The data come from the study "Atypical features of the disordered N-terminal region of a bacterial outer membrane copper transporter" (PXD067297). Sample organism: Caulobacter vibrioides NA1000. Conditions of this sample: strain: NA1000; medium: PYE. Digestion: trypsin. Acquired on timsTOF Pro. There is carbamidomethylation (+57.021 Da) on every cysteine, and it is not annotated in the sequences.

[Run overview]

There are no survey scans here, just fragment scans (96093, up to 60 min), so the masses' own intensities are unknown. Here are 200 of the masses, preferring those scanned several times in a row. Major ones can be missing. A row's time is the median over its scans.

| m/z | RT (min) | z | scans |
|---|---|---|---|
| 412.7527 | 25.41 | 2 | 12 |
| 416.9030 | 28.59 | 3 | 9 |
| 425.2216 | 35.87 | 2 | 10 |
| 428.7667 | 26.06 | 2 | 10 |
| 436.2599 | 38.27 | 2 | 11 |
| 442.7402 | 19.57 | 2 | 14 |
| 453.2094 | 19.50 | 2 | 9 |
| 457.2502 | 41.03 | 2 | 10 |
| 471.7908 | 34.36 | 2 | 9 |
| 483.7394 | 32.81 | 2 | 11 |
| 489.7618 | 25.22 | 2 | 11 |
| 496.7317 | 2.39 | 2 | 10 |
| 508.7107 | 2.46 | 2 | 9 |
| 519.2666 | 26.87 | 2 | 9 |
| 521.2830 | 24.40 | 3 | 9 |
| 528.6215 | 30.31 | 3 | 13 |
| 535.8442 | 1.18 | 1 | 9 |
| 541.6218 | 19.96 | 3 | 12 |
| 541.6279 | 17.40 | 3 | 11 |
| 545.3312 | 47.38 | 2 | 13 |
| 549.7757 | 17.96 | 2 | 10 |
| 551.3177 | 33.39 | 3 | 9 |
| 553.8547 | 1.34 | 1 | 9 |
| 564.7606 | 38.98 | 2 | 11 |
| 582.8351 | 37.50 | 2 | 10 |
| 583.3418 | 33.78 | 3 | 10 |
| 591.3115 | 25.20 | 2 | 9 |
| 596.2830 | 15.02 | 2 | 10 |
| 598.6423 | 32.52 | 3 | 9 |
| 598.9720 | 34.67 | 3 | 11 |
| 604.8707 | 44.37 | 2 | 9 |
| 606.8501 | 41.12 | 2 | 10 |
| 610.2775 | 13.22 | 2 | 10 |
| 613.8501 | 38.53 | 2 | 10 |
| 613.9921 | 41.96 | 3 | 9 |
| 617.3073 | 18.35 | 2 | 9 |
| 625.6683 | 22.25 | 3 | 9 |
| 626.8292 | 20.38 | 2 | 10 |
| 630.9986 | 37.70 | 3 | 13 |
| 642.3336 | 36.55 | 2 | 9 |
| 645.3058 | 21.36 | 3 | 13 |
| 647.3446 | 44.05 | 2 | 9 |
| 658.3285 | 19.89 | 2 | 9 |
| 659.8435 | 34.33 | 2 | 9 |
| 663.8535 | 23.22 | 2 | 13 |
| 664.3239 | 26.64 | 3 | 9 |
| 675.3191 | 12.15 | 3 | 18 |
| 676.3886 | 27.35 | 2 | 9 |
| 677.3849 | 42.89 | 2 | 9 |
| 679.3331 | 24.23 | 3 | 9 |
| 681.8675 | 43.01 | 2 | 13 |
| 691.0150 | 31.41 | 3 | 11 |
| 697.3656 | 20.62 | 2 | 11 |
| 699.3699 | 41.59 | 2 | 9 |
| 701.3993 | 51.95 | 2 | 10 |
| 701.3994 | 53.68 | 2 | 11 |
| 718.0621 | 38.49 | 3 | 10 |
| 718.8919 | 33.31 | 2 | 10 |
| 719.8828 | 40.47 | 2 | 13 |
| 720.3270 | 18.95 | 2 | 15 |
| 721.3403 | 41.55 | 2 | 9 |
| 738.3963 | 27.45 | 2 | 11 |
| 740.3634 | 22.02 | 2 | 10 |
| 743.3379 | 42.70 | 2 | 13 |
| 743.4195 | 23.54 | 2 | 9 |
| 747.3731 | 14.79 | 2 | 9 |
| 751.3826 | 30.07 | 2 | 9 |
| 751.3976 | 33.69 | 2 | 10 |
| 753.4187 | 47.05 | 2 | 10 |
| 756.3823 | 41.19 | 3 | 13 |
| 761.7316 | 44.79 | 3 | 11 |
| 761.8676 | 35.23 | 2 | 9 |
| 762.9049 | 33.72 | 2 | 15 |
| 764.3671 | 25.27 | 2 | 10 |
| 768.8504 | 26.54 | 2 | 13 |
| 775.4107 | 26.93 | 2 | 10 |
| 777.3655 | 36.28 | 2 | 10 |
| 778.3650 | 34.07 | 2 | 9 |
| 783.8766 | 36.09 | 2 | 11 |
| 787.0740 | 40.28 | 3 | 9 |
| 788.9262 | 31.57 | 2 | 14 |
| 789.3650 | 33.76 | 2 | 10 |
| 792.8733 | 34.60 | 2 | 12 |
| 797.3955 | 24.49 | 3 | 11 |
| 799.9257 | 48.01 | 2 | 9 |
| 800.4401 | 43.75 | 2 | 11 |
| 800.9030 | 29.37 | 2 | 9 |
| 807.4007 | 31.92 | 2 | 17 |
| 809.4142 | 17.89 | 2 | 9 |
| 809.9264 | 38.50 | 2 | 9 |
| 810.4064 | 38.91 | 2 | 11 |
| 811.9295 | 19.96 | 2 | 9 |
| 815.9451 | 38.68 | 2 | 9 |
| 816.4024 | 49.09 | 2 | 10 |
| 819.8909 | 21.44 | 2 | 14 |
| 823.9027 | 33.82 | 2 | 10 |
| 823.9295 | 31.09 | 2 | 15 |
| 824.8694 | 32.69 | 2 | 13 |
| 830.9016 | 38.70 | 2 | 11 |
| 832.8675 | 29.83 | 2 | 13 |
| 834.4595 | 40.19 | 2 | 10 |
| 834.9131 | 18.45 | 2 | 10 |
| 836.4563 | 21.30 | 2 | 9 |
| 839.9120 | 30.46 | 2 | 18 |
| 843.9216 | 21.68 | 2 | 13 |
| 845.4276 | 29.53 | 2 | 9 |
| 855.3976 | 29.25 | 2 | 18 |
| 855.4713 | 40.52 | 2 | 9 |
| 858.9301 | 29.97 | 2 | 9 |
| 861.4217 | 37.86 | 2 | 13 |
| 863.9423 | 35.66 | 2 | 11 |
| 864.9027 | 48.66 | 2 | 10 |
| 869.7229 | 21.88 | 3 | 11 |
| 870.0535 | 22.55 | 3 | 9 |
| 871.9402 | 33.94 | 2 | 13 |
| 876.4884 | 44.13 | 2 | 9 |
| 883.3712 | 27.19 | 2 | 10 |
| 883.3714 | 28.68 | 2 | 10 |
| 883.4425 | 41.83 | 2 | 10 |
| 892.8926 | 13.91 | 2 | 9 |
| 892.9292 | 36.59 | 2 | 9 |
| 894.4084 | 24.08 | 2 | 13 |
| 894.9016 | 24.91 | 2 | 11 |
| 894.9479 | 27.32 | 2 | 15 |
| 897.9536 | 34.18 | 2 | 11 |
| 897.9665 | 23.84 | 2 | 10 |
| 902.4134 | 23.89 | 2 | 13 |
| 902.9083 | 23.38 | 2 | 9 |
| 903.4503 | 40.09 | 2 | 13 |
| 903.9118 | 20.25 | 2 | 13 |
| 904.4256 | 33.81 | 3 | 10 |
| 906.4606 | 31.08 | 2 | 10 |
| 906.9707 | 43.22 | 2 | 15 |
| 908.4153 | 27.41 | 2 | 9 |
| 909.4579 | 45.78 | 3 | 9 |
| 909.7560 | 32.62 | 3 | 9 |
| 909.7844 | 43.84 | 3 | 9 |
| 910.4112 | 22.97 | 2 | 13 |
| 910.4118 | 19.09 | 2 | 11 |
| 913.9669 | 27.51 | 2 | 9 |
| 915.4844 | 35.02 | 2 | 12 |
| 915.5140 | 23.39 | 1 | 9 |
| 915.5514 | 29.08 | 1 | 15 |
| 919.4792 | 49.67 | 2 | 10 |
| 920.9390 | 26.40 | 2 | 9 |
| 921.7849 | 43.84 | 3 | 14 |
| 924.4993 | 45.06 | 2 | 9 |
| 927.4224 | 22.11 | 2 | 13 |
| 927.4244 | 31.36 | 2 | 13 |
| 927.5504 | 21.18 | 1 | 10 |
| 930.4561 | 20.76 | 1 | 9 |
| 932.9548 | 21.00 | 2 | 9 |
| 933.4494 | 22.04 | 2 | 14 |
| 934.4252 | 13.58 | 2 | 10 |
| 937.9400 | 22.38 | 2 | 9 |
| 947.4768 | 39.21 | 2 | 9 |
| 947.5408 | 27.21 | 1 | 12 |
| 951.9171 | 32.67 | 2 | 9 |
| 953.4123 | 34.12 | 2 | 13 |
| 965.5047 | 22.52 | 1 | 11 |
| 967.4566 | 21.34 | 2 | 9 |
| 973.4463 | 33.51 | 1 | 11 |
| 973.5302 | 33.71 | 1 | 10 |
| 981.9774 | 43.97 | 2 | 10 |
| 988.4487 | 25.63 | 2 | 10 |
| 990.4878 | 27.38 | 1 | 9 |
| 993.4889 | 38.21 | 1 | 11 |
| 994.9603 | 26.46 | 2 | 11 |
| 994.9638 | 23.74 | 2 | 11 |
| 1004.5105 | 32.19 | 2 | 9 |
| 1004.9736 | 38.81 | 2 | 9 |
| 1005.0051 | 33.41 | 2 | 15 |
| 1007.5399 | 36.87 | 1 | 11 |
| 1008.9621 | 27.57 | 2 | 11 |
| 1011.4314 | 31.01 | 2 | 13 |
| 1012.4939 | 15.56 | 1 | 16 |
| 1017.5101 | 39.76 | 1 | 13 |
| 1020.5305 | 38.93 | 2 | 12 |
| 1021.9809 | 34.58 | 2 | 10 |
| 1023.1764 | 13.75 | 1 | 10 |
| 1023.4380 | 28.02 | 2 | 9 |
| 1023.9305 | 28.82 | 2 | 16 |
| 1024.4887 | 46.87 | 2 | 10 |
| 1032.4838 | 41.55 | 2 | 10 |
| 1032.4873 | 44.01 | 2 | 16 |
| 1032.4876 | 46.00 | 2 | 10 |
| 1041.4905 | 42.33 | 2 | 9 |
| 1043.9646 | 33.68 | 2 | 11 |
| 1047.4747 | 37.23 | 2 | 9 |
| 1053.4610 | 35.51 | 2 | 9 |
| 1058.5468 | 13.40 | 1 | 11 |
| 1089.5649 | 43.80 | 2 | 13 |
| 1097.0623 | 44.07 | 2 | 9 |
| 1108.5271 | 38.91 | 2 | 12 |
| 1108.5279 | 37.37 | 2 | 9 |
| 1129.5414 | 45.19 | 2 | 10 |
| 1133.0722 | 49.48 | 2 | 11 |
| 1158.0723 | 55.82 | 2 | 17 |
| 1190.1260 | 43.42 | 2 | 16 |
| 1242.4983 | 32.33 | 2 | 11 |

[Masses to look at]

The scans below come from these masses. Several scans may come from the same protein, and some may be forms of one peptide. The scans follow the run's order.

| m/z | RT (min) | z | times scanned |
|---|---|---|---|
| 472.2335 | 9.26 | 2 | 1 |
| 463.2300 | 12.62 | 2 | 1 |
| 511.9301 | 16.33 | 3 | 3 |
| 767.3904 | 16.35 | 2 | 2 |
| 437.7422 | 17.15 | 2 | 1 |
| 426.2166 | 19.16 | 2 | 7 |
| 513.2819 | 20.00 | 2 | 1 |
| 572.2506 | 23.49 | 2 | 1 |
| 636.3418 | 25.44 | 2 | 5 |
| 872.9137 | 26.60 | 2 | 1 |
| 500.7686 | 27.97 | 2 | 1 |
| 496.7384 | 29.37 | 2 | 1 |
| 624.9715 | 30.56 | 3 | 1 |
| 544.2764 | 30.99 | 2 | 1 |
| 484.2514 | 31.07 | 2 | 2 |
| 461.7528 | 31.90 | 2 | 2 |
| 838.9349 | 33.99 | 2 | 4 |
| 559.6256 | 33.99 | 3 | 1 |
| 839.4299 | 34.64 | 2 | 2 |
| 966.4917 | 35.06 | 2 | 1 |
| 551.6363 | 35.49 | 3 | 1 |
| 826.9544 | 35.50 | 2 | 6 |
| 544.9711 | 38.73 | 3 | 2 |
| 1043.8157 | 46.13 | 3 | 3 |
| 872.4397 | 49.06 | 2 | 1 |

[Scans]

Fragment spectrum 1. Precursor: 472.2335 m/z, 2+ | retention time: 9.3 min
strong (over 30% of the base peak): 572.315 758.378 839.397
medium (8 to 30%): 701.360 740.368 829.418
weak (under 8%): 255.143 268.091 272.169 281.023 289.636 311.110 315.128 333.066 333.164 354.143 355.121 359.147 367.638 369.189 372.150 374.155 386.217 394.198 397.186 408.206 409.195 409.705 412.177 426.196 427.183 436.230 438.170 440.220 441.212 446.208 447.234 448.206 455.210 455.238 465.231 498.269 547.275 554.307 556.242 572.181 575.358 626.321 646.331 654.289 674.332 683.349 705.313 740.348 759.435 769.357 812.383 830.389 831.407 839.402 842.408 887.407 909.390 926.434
Suggested sequence: NAGEVSNPR
Estimated probability: 99%
Protein: N-succinylarginine dihydrolase 2 (astB2, Q9A7W1)
What each peak is:
ion	m/z
y7	758.378
y5	572.315
y6	701.360
y8	829.418
y7-H2O	740.368
y2	272.169
y3-NH3	369.189
y3	386.217
y6-H2O	683.349
y8-NH3	812.383
b7-H2O	654.289
b4-NH3	355.121
b4	372.150
b4-H2O	354.143
y5-H2O	554.307
y4-H2O	455.238
b8	769.357
y2-NH3	255.143

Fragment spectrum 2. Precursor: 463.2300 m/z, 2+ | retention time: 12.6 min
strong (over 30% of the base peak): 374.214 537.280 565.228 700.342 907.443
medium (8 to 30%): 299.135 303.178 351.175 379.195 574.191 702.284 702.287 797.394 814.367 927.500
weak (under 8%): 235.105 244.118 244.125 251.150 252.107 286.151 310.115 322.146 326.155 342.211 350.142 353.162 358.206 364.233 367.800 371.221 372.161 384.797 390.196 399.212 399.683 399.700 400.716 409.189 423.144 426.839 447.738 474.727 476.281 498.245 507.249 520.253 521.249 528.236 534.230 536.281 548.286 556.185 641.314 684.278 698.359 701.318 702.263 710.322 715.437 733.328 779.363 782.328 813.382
Suggested sequence: QPYYAQR
Estimated probability: 99%
Protein: WecE-family cell wall biogenesis enzyme (CCNA_00234, A0A0H3C5G4)
What each peak is:
ion	m/z
y5	700.342
y4	537.280
y3	374.214
y6	797.394
y2	303.178
b4-H2O	534.230
y4-NH3	520.253
y2-NH3	286.151
b6-H2O	733.328

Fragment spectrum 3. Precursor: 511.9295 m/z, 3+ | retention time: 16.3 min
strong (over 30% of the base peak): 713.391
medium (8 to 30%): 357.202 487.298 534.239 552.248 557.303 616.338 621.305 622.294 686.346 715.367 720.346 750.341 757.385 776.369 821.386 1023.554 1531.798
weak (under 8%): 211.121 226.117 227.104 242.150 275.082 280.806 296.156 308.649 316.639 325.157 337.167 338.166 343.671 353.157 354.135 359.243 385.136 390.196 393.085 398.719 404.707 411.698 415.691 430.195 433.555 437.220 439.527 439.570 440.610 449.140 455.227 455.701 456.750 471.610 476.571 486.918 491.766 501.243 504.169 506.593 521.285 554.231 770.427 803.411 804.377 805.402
Suggested sequence: AQHQSPATPEQLAR
Estimated probability: 99%
Protein: SMc04008-like domain-containing protein (CCNA_01566, A0A0H3C8A5)
What each peak is:
ion	m/z
y6	713.391
y5	616.338
b8	821.386
y4	487.298
b5	552.248
b7	720.346
b5-H2O	534.239
y6^2+	357.202
b3	337.167
int(HQS)	353.157
y3	359.243
int(QL)	242.150
y7-H2O^2+	398.719
b6^2+	325.157
b8-NH3	804.377
int(PE)	227.104
b6-NH3^2+	316.639
y9^2+	491.766

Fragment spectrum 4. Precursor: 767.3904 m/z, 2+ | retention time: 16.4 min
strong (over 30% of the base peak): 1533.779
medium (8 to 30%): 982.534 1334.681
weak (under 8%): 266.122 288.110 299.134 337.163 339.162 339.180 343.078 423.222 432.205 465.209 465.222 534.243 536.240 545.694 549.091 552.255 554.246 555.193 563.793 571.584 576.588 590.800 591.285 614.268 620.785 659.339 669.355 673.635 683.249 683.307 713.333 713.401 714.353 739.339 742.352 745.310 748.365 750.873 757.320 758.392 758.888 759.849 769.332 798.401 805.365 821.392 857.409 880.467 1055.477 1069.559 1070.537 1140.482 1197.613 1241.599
The same neutral mass as scan 3, at another charge and at about the same time. Recurring here: scan 3's b3, b5, b8 and y6.
Suggested sequence: AQHQSPATPEQLAR
Estimated probability: 90%
Protein: SMc04008-like domain-containing protein (CCNA_01566, A0A0H3C8A5)
What each peak is:
ion	m/z
parent	1533.779
y12	1334.681
y9	982.534
y6	713.401
parent-NH3^2+	758.888
b5	552.255
b4	465.222
y12-NH3^2+	659.339
y10	1069.559
b8	821.392
b3	337.163
y11	1197.613
y11-NH3^2+	590.800
b5-H2O	534.243
parent-H2O^2+	758.392

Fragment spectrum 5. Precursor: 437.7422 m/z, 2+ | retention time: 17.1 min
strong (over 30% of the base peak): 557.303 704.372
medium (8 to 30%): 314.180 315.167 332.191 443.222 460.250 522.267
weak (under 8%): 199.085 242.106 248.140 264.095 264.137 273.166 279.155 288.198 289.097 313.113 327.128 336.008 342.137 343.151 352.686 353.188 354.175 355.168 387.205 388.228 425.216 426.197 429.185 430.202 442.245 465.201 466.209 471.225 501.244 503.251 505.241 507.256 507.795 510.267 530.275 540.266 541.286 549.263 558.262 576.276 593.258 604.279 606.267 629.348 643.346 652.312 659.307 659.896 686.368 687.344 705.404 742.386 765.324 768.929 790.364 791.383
Suggested sequence: AVFPQQGK
Estimated probability: 99%
Protein: N-succinylarginine dihydrolase 2 (astB2, Q9A7W1)
What each peak is:
ion	m/z
y5	557.303
y6	704.372
y3-NH3	315.167
y4-NH3	443.222
y4	460.250
y3-H2O	314.180
y3	332.191
y5^2+	279.155
int(PQQ)	354.175
int(FPQQ)	501.244
y6^2+	352.686
y6-NH3	687.344

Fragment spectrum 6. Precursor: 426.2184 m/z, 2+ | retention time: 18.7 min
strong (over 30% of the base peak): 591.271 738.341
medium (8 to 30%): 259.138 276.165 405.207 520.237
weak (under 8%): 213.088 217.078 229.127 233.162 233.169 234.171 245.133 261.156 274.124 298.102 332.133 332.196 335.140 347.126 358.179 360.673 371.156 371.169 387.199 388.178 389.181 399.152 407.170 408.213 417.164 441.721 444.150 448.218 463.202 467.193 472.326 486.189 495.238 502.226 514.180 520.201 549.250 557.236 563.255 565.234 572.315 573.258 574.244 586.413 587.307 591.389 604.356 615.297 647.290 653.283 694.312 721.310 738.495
Suggested sequence: LFADETR
Estimated probability: 99%
Protein: N-succinylarginine dihydrolase 2 (astB2, Q9A7W1)
What each peak is:
ion	m/z
y5	591.271
y6	738.341
y3	405.207
y4	520.237
y2	276.165
y2-NH3	259.138
y5-NH3	574.244
y3-H2O	387.199
b3	332.196
b2	261.156
y3-NH3	388.178
a2	233.162
y6-NH3	721.310
y4-H2O	502.226
y5-H2O	573.258

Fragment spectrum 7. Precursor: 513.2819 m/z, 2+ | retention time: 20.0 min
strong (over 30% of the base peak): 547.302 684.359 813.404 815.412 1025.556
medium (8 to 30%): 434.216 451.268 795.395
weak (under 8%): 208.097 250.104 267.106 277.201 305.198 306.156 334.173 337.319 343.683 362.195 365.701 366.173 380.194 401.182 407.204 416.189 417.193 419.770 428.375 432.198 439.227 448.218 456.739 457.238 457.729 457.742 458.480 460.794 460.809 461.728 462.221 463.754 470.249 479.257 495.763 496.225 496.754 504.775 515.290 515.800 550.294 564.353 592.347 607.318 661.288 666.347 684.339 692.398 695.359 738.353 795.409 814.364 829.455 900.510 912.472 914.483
Suggested sequence: LVEHLQMR
Estimated probability: 99%
Protein: SMc04008-like domain-containing protein (CCNA_01566, A0A0H3C8A5)
What each peak is:
ion	m/z
parent	1025.556
y6	813.404
y5	684.359
y4	547.302
y3	434.216
y6-H2O	795.395
a4	451.268
y7	912.472
y2	306.156
int(EHL)	380.194
int(EH)	267.106
y6^2+	407.204
parent-NH3^2+	504.775
y5-NH3^2+	334.173
y3-NH3	417.193
b5	592.347
a5	564.353
b4	479.257
y7^2+	456.739

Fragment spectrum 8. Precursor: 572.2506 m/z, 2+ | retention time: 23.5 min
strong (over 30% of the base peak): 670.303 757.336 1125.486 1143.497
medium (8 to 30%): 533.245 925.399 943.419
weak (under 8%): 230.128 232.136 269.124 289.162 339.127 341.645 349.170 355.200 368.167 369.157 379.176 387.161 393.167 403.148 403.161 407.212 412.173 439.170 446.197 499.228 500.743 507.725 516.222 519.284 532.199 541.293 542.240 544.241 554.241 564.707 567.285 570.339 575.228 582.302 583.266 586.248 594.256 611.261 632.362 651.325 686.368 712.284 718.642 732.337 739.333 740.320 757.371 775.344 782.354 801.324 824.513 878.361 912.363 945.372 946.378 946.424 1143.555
Suggested sequence: EAWSHWDGR
Estimated probability: 99%
Protein: N-succinylarginine dihydrolase 2 (astB2, Q9A7W1)
What each peak is:
ion	m/z
parent	1143.497
y6	757.336
y5	670.303
y4	533.245
y7	943.419
y7-H2O	925.399
b7	912.363
y8^2+	507.725
y6^2+	379.176
b3	387.161
b5	611.261
int(HWD)	439.170
b3-H2O	369.157
y6-NH3	740.320
y6-H2O	739.333
y4-NH3	516.222

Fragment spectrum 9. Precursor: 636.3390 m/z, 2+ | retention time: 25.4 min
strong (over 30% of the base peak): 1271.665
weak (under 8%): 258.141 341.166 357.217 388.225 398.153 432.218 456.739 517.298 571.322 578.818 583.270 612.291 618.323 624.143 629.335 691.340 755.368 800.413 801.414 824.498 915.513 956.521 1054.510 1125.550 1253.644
Suggested sequence: DRLSPADLADAK
Estimated probability: 90%
Protein: N-succinylarginine dihydrolase 2 (astB2, Q9A7W1)
What each peak is:
ion	m/z
b7	755.368
y11^2+	578.818
y5	517.298
b10	1054.510
b11	1125.550
y8	800.413

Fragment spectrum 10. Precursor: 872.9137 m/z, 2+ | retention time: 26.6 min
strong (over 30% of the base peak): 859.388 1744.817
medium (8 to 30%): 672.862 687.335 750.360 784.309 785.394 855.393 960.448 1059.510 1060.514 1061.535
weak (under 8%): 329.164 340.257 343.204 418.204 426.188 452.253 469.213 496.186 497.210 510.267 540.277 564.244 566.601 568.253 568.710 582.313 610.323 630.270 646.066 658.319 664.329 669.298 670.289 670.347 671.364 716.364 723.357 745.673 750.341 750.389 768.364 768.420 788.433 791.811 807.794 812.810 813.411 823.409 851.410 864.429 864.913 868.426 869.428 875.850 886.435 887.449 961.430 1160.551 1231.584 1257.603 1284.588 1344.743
Suggested sequence: WAANAATVTPSADAADGR
Estimated probability: 90%
Protein: N-succinylarginine dihydrolase 2 (astB2, Q9A7W1)
What each peak is:
ion	m/z
parent	1744.817
y9	859.388
b8	785.394
y11	1059.510
y11 isotope	1060.514
y10	960.448
b9-NH3	869.428
b9-H2O	868.426
y13	1231.584
b8-NH3	768.364
y12	1160.551
b7-NH3	669.298
b6-NH3	568.253
b9	886.435
b3	329.164
y4	418.204
b5-NH3	497.210

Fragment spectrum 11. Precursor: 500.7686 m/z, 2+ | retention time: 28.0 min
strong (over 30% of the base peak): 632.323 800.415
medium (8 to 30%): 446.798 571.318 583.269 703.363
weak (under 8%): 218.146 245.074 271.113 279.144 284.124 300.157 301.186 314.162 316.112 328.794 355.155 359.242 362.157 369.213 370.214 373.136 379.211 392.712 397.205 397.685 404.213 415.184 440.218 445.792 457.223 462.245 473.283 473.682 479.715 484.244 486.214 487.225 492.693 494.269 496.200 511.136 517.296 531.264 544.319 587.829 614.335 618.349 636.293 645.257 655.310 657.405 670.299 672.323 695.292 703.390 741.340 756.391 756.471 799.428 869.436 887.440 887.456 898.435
Suggested sequence: LSPADLADAK
Estimated probability: 99%
Protein: N-succinylarginine dihydrolase 2 (astB2, Q9A7W1)
What each peak is:
ion	m/z
y8	800.415
y6	632.323
y7	703.363
int(PADLAD)	583.269
y2	218.146
int(PAD)	284.124
y4	404.213
int(ADL)	300.157
y9-H2O	869.436
y9	887.440
b4	369.213
b5	484.244
y5	517.296
int(DLAD)	415.184
int(PADL)	397.205
Probably mixed in: AEDIPDLAR, charge 2, m/z 500.26; its peaks: b3 316.112, y3 359.242, y5 571.318, y7 799.428

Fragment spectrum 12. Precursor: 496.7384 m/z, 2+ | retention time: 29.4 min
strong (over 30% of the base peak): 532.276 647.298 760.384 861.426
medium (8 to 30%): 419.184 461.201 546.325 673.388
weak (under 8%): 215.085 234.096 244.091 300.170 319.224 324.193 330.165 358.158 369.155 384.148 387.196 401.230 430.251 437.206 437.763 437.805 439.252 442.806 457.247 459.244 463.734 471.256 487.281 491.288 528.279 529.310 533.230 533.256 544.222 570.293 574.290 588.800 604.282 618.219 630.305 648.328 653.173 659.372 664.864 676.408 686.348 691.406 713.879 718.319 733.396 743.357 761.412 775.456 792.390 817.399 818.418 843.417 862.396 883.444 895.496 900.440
Suggested sequence: MTLDIEDR
Estimated probability: 99%
Protein: SMc04008-like domain-containing protein (CCNA_01566, A0A0H3C8A5)
What each peak is:
ion	m/z
y6	760.384
y5	647.298
y7	861.426
y4	532.276
y3	419.184
b4	461.201
int(TLD)	330.165
int(DIE)	358.158
b5	574.290
b2-H2O	215.085
y6-NH3	743.357
y7-H2O	843.417

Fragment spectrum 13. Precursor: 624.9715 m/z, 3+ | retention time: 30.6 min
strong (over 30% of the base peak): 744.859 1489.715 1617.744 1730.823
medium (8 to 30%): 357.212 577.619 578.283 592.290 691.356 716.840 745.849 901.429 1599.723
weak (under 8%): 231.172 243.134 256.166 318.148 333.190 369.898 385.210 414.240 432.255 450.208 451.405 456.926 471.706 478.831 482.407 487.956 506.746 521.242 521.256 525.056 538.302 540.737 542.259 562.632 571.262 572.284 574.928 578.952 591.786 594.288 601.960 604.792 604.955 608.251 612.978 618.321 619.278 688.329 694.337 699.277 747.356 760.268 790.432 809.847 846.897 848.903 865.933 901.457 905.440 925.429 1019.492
Suggested sequence: AAIEGGAFHNDVVCVGTR
Estimated probability: 99%
Protein: N-succinylarginine dihydrolase 2 (astB2, Q9A7W1)
What each peak is:
ion	m/z
y15	1617.744
y16	1730.823
y14^2+	744.859
y15-H2O	1599.723
y6	691.356
y17^2+	901.429
y5	592.290
a4	357.212
b4	385.210
y16^2+	865.933
y9	1019.492
y4	432.255
b3	256.166
y8	905.440
b12^2+	591.786
int(IE)	243.134
y4-H2O	414.240
y3	333.190
y7	790.432

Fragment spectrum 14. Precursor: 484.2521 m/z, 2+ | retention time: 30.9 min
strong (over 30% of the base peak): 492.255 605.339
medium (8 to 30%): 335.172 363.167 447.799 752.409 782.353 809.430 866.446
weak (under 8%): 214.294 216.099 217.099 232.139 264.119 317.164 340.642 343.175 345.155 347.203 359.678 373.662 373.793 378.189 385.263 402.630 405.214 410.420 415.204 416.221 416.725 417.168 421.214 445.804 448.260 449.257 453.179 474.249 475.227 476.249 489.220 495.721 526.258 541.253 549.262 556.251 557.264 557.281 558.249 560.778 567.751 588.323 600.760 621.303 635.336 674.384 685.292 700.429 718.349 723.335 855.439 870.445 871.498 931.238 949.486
Suggested sequence: TGGFLPYGR
Estimated probability: 99%
Protein: WecE-family cell wall biogenesis enzyme (CCNA_00234, A0A0H3C5G4)
What each peak is:
ion	m/z
y4	492.255
y5	605.339
y7	809.430
a4	335.172
y8	866.446
b4	363.167
y6	752.409
y4-NH3	475.227
y5-NH3	588.323
b5	476.249
b7-H2O	718.349
y2	232.139
b4-H2O	345.155
b3	216.099
y7^2+	405.214

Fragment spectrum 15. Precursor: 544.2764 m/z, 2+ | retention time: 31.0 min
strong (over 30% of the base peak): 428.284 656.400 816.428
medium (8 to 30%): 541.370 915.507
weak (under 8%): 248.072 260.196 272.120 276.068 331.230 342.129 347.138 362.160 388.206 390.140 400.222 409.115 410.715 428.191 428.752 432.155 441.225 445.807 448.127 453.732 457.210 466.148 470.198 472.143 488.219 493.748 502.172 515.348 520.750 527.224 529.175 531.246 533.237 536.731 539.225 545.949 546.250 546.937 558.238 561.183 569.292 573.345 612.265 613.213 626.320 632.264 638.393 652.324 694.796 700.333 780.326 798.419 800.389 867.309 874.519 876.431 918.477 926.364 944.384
Suggested sequence: GDVCDLPALK
Estimated probability: 65%
Competing matches: GDVCDLPAIK (prob. 35%)
Leucine and isoleucine cannot be told apart here.
Protein: WecE-family cell wall biogenesis enzyme (CCNA_00234, A0A0H3C5G4)
What each peak is (top candidate):
ion	m/z
y7	816.428
y6	656.400
y4	428.284
y5	541.370
y8	915.507
y7-H2O	798.419
b5-H2O	529.175
b3	272.120
y6-H2O	638.393
b4	432.155
y2	260.196
int(VCDL)	488.219
y3	331.230

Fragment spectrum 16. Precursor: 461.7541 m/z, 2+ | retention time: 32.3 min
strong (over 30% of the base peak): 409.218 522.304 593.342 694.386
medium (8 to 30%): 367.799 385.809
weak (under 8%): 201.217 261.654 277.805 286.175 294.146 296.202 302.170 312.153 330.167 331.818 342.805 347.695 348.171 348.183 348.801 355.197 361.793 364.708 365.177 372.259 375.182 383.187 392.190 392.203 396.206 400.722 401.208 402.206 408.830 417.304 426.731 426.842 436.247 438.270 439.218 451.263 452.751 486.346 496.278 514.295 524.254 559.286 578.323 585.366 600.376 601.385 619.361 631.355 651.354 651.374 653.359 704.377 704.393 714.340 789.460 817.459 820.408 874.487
Suggested sequence: DLTALYAR
Estimated probability: 99%
Protein: WecE-family cell wall biogenesis enzyme (CCNA_00234, A0A0H3C5G4)
What each peak is:
ion	m/z
y6	694.386
y5	593.342
y4	522.304
y3	409.218
b3-H2O	312.153
b4-H2O	383.187
b3	330.167
y4^2+	261.654
parent-H2O^2+	452.751
y3-NH3	392.190
y6^2+	347.695
a3	302.170
int(LTA)	286.175
b4	401.208
b5	514.295
b5-H2O	496.278
y7-H2O	789.460

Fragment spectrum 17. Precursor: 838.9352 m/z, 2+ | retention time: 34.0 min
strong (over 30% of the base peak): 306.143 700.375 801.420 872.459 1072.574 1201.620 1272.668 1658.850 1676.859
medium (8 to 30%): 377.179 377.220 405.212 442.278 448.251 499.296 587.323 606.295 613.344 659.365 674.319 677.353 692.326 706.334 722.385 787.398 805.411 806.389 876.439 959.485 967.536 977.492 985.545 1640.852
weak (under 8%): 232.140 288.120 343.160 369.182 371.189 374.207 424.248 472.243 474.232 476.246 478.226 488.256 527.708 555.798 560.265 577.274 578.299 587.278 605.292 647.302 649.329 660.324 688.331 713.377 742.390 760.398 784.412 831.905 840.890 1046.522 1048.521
Suggested sequence: AYAVAESLATSNGPIGR
Estimated probability: 99%
Protein: N-succinylarginine dihydrolase 2 (astB2, Q9A7W1)
What each peak is:
ion	m/z
y9	872.459
y7	700.375
y8	801.420
b3	306.143
y11	1072.574
y13	1272.668
parent	1676.859
y12	1201.620
y5	499.296
b9	876.439
b8-H2O	787.398
b7	692.326
b4	405.212
b7-H2O	674.319
y10	985.545
b10-H2O	959.485
b8	805.411
a4	377.220
y6	613.344
b10	977.492
y4	442.278
y10-H2O	967.536
y14-H2O^2+	677.353
y2	232.140
b6-H2O	587.278
y15-NH3^2+	713.377
b5	476.246
int(AES)	288.120
b6	605.292
b11-H2O	1046.522

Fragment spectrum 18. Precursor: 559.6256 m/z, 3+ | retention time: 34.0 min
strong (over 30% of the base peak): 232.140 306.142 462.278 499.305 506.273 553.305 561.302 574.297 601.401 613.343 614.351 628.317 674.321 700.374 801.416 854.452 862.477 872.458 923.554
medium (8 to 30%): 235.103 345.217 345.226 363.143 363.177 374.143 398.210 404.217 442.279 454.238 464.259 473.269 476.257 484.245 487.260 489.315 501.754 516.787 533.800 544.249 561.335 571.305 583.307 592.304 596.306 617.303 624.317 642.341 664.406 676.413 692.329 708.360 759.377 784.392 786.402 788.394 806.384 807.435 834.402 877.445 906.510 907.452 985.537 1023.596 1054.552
Same neutral mass as scan 17, at another charge and at about the same time. Recurring here: scan 17's y2, y4, y5, y6, y7, y8, y9 and y10.
Suggested sequence: AYAVAESLATSNGPIGR
Estimated probability: 99%
Protein: N-succinylarginine dihydrolase 2 (astB2, Q9A7W1)
What each peak is:
ion	m/z
y7	700.374
y8	801.416
y9	872.458
y5	499.305
y6	613.343
y9-H2O	854.452
b7-H2O	674.321
y2	232.140
b3	306.142
y13-NH3^2+	628.317
b2	235.103
y11-H2O	1054.552
y3	345.226
y6-NH3	596.306
y12-H2O^2+	592.304
y8-NH3	784.392
b7	692.329
y10	985.537
y4	442.279
b5	476.257

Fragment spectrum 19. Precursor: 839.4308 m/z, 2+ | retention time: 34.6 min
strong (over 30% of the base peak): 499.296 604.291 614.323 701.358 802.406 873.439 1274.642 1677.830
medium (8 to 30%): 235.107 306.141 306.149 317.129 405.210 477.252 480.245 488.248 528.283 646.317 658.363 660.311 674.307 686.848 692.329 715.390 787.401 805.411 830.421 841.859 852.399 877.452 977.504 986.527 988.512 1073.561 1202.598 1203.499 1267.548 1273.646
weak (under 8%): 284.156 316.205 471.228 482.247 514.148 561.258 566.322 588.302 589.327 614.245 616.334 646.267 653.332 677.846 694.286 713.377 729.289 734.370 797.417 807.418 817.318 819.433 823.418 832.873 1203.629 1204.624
Compared with scan 17, the neutral mass is about 0.99 Da heavier. Shared peaks include scan 17's b3, b4, b7, b8, b10 and y5. Moved by the same mass: that scan's y6 to 614.323, y7 to 701.358, y8 to 802.406, y9 to 873.439, y10 to 986.527.
Suggested sequence: AYAVAESLATSN(deam)GPIGR
Estimated probability: 99%
Protein: N-succinylarginine dihydrolase 2 (astB2, Q9A7W1)
What each peak is:
ion	m/z
y9	873.439
y8	802.406
y7	701.358
y6	614.323
y5	499.296
y10	986.527
b8	805.411
b4	405.210
b8-H2O	787.401
b10	977.504
y13	1273.646
b7	692.329
y12	1202.598
y11	1073.561
b7-H2O	674.307
parent-H2O^2+	830.421
b2	235.107
y14^2+	686.848
b3	306.141
y11-H2O^2+	528.283
y15-H2O^2+	713.377
y14-H2O^2+	677.846

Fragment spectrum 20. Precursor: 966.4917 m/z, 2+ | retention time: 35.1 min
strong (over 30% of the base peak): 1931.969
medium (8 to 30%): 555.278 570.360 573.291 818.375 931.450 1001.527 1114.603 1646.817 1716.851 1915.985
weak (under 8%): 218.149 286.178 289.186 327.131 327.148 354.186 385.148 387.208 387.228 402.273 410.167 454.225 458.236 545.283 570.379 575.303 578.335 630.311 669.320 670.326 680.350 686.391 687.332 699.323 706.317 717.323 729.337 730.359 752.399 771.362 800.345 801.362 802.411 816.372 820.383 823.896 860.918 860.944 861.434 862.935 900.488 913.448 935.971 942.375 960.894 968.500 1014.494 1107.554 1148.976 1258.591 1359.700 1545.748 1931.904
Suggested sequence: TLATGEGGMLTTNDPALAAK
Estimated probability: 99%
Protein: WecE-family cell wall biogenesis enzyme (CCNA_00234, A0A0H3C5G4)
What each peak is:
ion	m/z
parent	1931.969
y10	1001.527
y6	570.360
b10	931.450
y11	1114.603
b9	818.375
b6-H2O	555.278
b6	573.291
y17	1646.817
y9	900.488
y3	289.186
y4	402.273
y14	1359.700
b4	387.228
y16	1545.748
y17^2+	823.896
b7	630.311
y2	218.149
b8	687.332
b8-H2O	669.320
b3	286.178
y14^2+	680.350
b9-H2O	800.345
b11-H2O	1014.494
b10-H2O	913.448
int(NDP)	327.131

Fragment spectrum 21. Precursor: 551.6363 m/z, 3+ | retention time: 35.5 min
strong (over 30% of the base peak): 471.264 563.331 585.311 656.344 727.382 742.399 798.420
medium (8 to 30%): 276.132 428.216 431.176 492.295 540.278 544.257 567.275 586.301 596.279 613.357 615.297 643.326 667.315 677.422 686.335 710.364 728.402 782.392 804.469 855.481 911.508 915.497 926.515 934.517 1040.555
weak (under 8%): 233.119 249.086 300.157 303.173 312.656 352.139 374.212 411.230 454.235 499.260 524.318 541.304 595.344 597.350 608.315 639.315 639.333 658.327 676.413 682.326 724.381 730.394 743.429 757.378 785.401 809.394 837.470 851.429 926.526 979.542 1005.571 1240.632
Suggested sequence: VVLTEAELAAANPAQR
Estimated probability: 99%
Protein: N-succinylarginine dihydrolase 2 (astB2, Q9A7W1)
What each peak is:
ion	m/z
y4	471.264
y6	656.344
y5	585.311
y7	727.382
y8	798.420
b7	742.399
y10	1040.555
b6	613.357
int(TEAE)	431.176
b9	926.515
b8	855.481
y7-NH3	710.364
y9	911.508
b6-H2O	595.344
b8-H2O	837.470
y6-NH3	639.315
y3	374.212
y4-NH3	454.235
y12	1240.632
b7-H2O	724.381
b10-H2O	979.542
y2	303.173
b5-H2O	524.318
Probably mixed in: VAEQLAVFAR, charge 2, m/z 552.31; its peaks: b3 300.157, b4 428.216, y4 492.295, y5 563.331, y6 676.413, y7 804.469

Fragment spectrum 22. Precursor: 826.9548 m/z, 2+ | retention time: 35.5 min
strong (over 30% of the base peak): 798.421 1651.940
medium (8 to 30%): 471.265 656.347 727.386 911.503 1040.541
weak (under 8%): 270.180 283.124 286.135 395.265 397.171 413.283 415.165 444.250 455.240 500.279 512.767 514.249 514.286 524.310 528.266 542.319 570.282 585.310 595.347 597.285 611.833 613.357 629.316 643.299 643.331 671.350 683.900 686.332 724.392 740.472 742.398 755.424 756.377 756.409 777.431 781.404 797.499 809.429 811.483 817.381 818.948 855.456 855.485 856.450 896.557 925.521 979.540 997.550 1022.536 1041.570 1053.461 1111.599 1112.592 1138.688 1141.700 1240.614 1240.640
Same neutral mass as scan 21, in a different charge state and at about the same time. The peaks in common include scan 21's y4, y5, y6, y7, y8, y9, y10 and y12.
Suggested sequence: VVLTEAELAAANPAQR
Estimated probability: 99%
Protein: N-succinylarginine dihydrolase 2 (astB2, Q9A7W1)
What each peak is:
ion	m/z
y8	798.421
y7	727.386
y6	656.347
y10	1040.541
y9	911.503
y4	471.265
y5	585.310
b8	855.485
b7	742.398
b6	613.357
y8-NH3	781.404
y11	1111.599
b6-H2O	595.347
b5-H2O	524.310
b5	542.319
y15^2+	777.431
y12	1240.640
y13^2+	671.350
b10-H2O	979.540
b7-H2O	724.392
b4-H2O	395.265
y10-H2O	1022.536
b4	413.283
b10	997.550
Probably mixed in: VGEEVEIVGIRPVQK, charge 2, m/z 826.47; its peaks: b5 514.249, b7 756.377, y7 797.499, y10 1138.688

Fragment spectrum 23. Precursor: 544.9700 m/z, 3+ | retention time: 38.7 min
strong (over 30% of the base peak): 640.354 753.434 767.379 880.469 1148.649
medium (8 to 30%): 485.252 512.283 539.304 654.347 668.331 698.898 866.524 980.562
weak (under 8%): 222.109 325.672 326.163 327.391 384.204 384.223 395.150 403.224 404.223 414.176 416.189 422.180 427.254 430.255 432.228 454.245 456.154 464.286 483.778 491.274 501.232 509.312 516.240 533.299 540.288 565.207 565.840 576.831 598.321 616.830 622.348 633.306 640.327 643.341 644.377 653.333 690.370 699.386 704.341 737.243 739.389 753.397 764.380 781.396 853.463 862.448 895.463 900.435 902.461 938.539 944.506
Suggested sequence: VHFTPANLLTNLHR
Estimated probability: 99%
Protein: N-succinylarginine dihydrolase 2 (astB2, Q9A7W1)
What each peak is:
ion	m/z
y5	640.354
y6	753.434
b7	767.379
b8	880.469
y10	1148.649
y4	539.304
y7	866.524
b4	485.252
y8	980.562
y12^2+	698.898
b6	653.333
b8-NH3^2+	432.228
b8-H2O	862.448
a7	739.389
y11-NH3^2+	616.830
y5-H2O	622.348
y12-NH3^2+	690.370
int(PANLL)	509.312
b3	384.204

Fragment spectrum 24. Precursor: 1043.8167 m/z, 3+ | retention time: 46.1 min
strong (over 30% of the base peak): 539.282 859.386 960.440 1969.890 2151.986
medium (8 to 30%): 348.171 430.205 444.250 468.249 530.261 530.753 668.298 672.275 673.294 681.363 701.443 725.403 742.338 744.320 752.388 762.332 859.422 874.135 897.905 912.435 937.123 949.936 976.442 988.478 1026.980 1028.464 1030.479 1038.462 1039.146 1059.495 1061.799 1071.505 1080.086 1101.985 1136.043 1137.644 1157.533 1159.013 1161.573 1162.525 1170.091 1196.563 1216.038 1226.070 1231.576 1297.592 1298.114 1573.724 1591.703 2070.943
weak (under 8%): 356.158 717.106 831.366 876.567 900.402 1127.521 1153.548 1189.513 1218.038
Against scan 10, this peptide measures about 1384.62 Da heavier. Recurring here: that scan's y9, y10, y11 and y13.
Suggested sequence: DAPALAAAACSASPMWAANAATVTPSADAADGR
Estimated probability: 90%
Protein: N-succinylarginine dihydrolase 2 (astB2, Q9A7W1)
What each peak is:
ion	m/z
y10	960.440
b21	1969.890
b23-H2O	2151.986
y9	859.386
b6	539.282
b22	2070.943
y11	1059.495
b13	1157.533
y21^2+	1030.479
b8	681.363
b10	912.435
b9	752.388
y13	1231.576
y8	762.332
y11^2+	530.261
y9^2+	430.205
b5	468.249
y25-H2O^2+	1216.038
y8-H2O	744.320
y24^2+	1189.513

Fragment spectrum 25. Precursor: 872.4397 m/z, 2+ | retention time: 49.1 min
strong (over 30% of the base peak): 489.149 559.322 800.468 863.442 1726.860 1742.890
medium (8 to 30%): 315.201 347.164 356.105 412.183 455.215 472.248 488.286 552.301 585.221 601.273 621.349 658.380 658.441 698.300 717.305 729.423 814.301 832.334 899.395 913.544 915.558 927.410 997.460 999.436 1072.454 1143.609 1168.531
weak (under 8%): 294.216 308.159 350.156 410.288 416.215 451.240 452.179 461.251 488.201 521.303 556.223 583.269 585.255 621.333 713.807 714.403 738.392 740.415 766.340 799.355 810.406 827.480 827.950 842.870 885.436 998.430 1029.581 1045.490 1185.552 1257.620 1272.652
Suggested sequence: QTIEEDDIAAVAEALR
Estimated probability: 99%
Protein: WecE-family cell wall biogenesis enzyme (CCNA_00234, A0A0H3C5G4)
What each peak is:
ion	m/z
y8	800.468
int(EEDD)	489.149
parent-H2O^2+	863.442
y5	559.322
y6	658.380
y7	729.423
b4	472.248
y9	913.544
b4-NH3	455.215
b5	601.273
b6-H2O	698.300
y11	1143.609
y4	488.286
b8-NH3	927.410
a3	315.201
b9-H2O	997.460
b7-NH3	814.301
b11-NH3	1168.531
b5-H2O	583.269
b11	1185.552
b9-NH3	998.430
y12	1272.652

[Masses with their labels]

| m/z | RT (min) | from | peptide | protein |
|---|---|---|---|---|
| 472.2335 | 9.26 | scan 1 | NAGEVSNPR | astB2 |
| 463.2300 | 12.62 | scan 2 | QPYYAQR | WecE-family cell wall biogenesis enzyme (A0A0H3C5G4) |
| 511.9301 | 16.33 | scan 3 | AQHQSPATPEQLAR | SMc04008-like domain-containing protein (A0A0H3C8A5) |
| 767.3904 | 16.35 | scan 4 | AQHQSPATPEQLAR | SMc04008-like domain-containing protein (A0A0H3C8A5) |
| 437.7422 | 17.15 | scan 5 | AVFPQQGK | astB2 |
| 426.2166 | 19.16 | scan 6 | LFADETR | astB2 |
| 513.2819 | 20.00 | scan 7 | LVEHLQMR | SMc04008-like domain-containing protein (A0A0H3C8A5) |
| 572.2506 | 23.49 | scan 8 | EAWSHWDGR | astB2 |
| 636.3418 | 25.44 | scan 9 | DRLSPADLADAK | astB2 |
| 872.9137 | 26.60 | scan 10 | WAANAATVTPSADAADGR | astB2 |
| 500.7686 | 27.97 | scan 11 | LSPADLADAK | astB2 |
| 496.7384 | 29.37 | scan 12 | MTLDIEDR | SMc04008-like domain-containing protein (A0A0H3C8A5) |
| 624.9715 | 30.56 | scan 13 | AAIEGGAFHNDVVCVGTR | astB2 |
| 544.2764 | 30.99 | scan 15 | GDVCDLPALK (I or L uncertain) | WecE-family cell wall biogenesis enzyme (A0A0H3C5G4) |
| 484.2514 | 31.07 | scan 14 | TGGFLPYGR | WecE-family cell wall biogenesis enzyme (A0A0H3C5G4) |
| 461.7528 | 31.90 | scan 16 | DLTALYAR | WecE-family cell wall biogenesis enzyme (A0A0H3C5G4) |
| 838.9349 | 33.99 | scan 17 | AYAVAESLATSNGPIGR | astB2 |
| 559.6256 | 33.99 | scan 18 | AYAVAESLATSNGPIGR | astB2 |
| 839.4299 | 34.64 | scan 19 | AYAVAESLATSN(deam)GPIGR | astB2 |
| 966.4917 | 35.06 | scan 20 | TLATGEGGMLTTNDPALAAK | WecE-family cell wall biogenesis enzyme (A0A0H3C5G4) |
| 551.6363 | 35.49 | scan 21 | VVLTEAELAAANPAQR | astB2 |
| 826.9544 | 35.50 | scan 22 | VVLTEAELAAANPAQR | astB2 |
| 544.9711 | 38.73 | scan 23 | VHFTPANLLTNLHR | astB2 |
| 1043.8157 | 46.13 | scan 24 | DAPALAAAACSASPMWAANAATVTPSADAADGR | astB2 |
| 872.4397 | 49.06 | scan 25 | QTIEEDDIAAVAEALR | WecE-family cell wall biogenesis enzyme (A0A0H3C5G4) |

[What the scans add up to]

- Scans 1, 5, 6, 8, 9, 10, 11, 13, 17, 18, 19, 21, 22, 23 and 24: 12 peptides of N-succinylarginine dihydrolase 2 (astB2, Q9A7W1). These scans cover residues 32-40, 93-139, 153-159, 200-208, 230-255, 333-349, 372-387 and 406-417 of its 446 residues.
- Scans 2, 14, 15, 16, 20 and 25: 6 peptides of WecE-family cell wall biogenesis enzyme (CCNA_00234, A0A0H3C5G4). These scans cover residues 2-26, 137-146, 195-214, 269-276 and 338-344 of its 386 residues.
- Scans 3, 4, 7 and 12: 3 peptides of SMc04008-like domain-containing protein (CCNA_01566, A0A0H3C8A5). These scans cover residues 1-8, 17-24 and 74-87 of its 103 residues.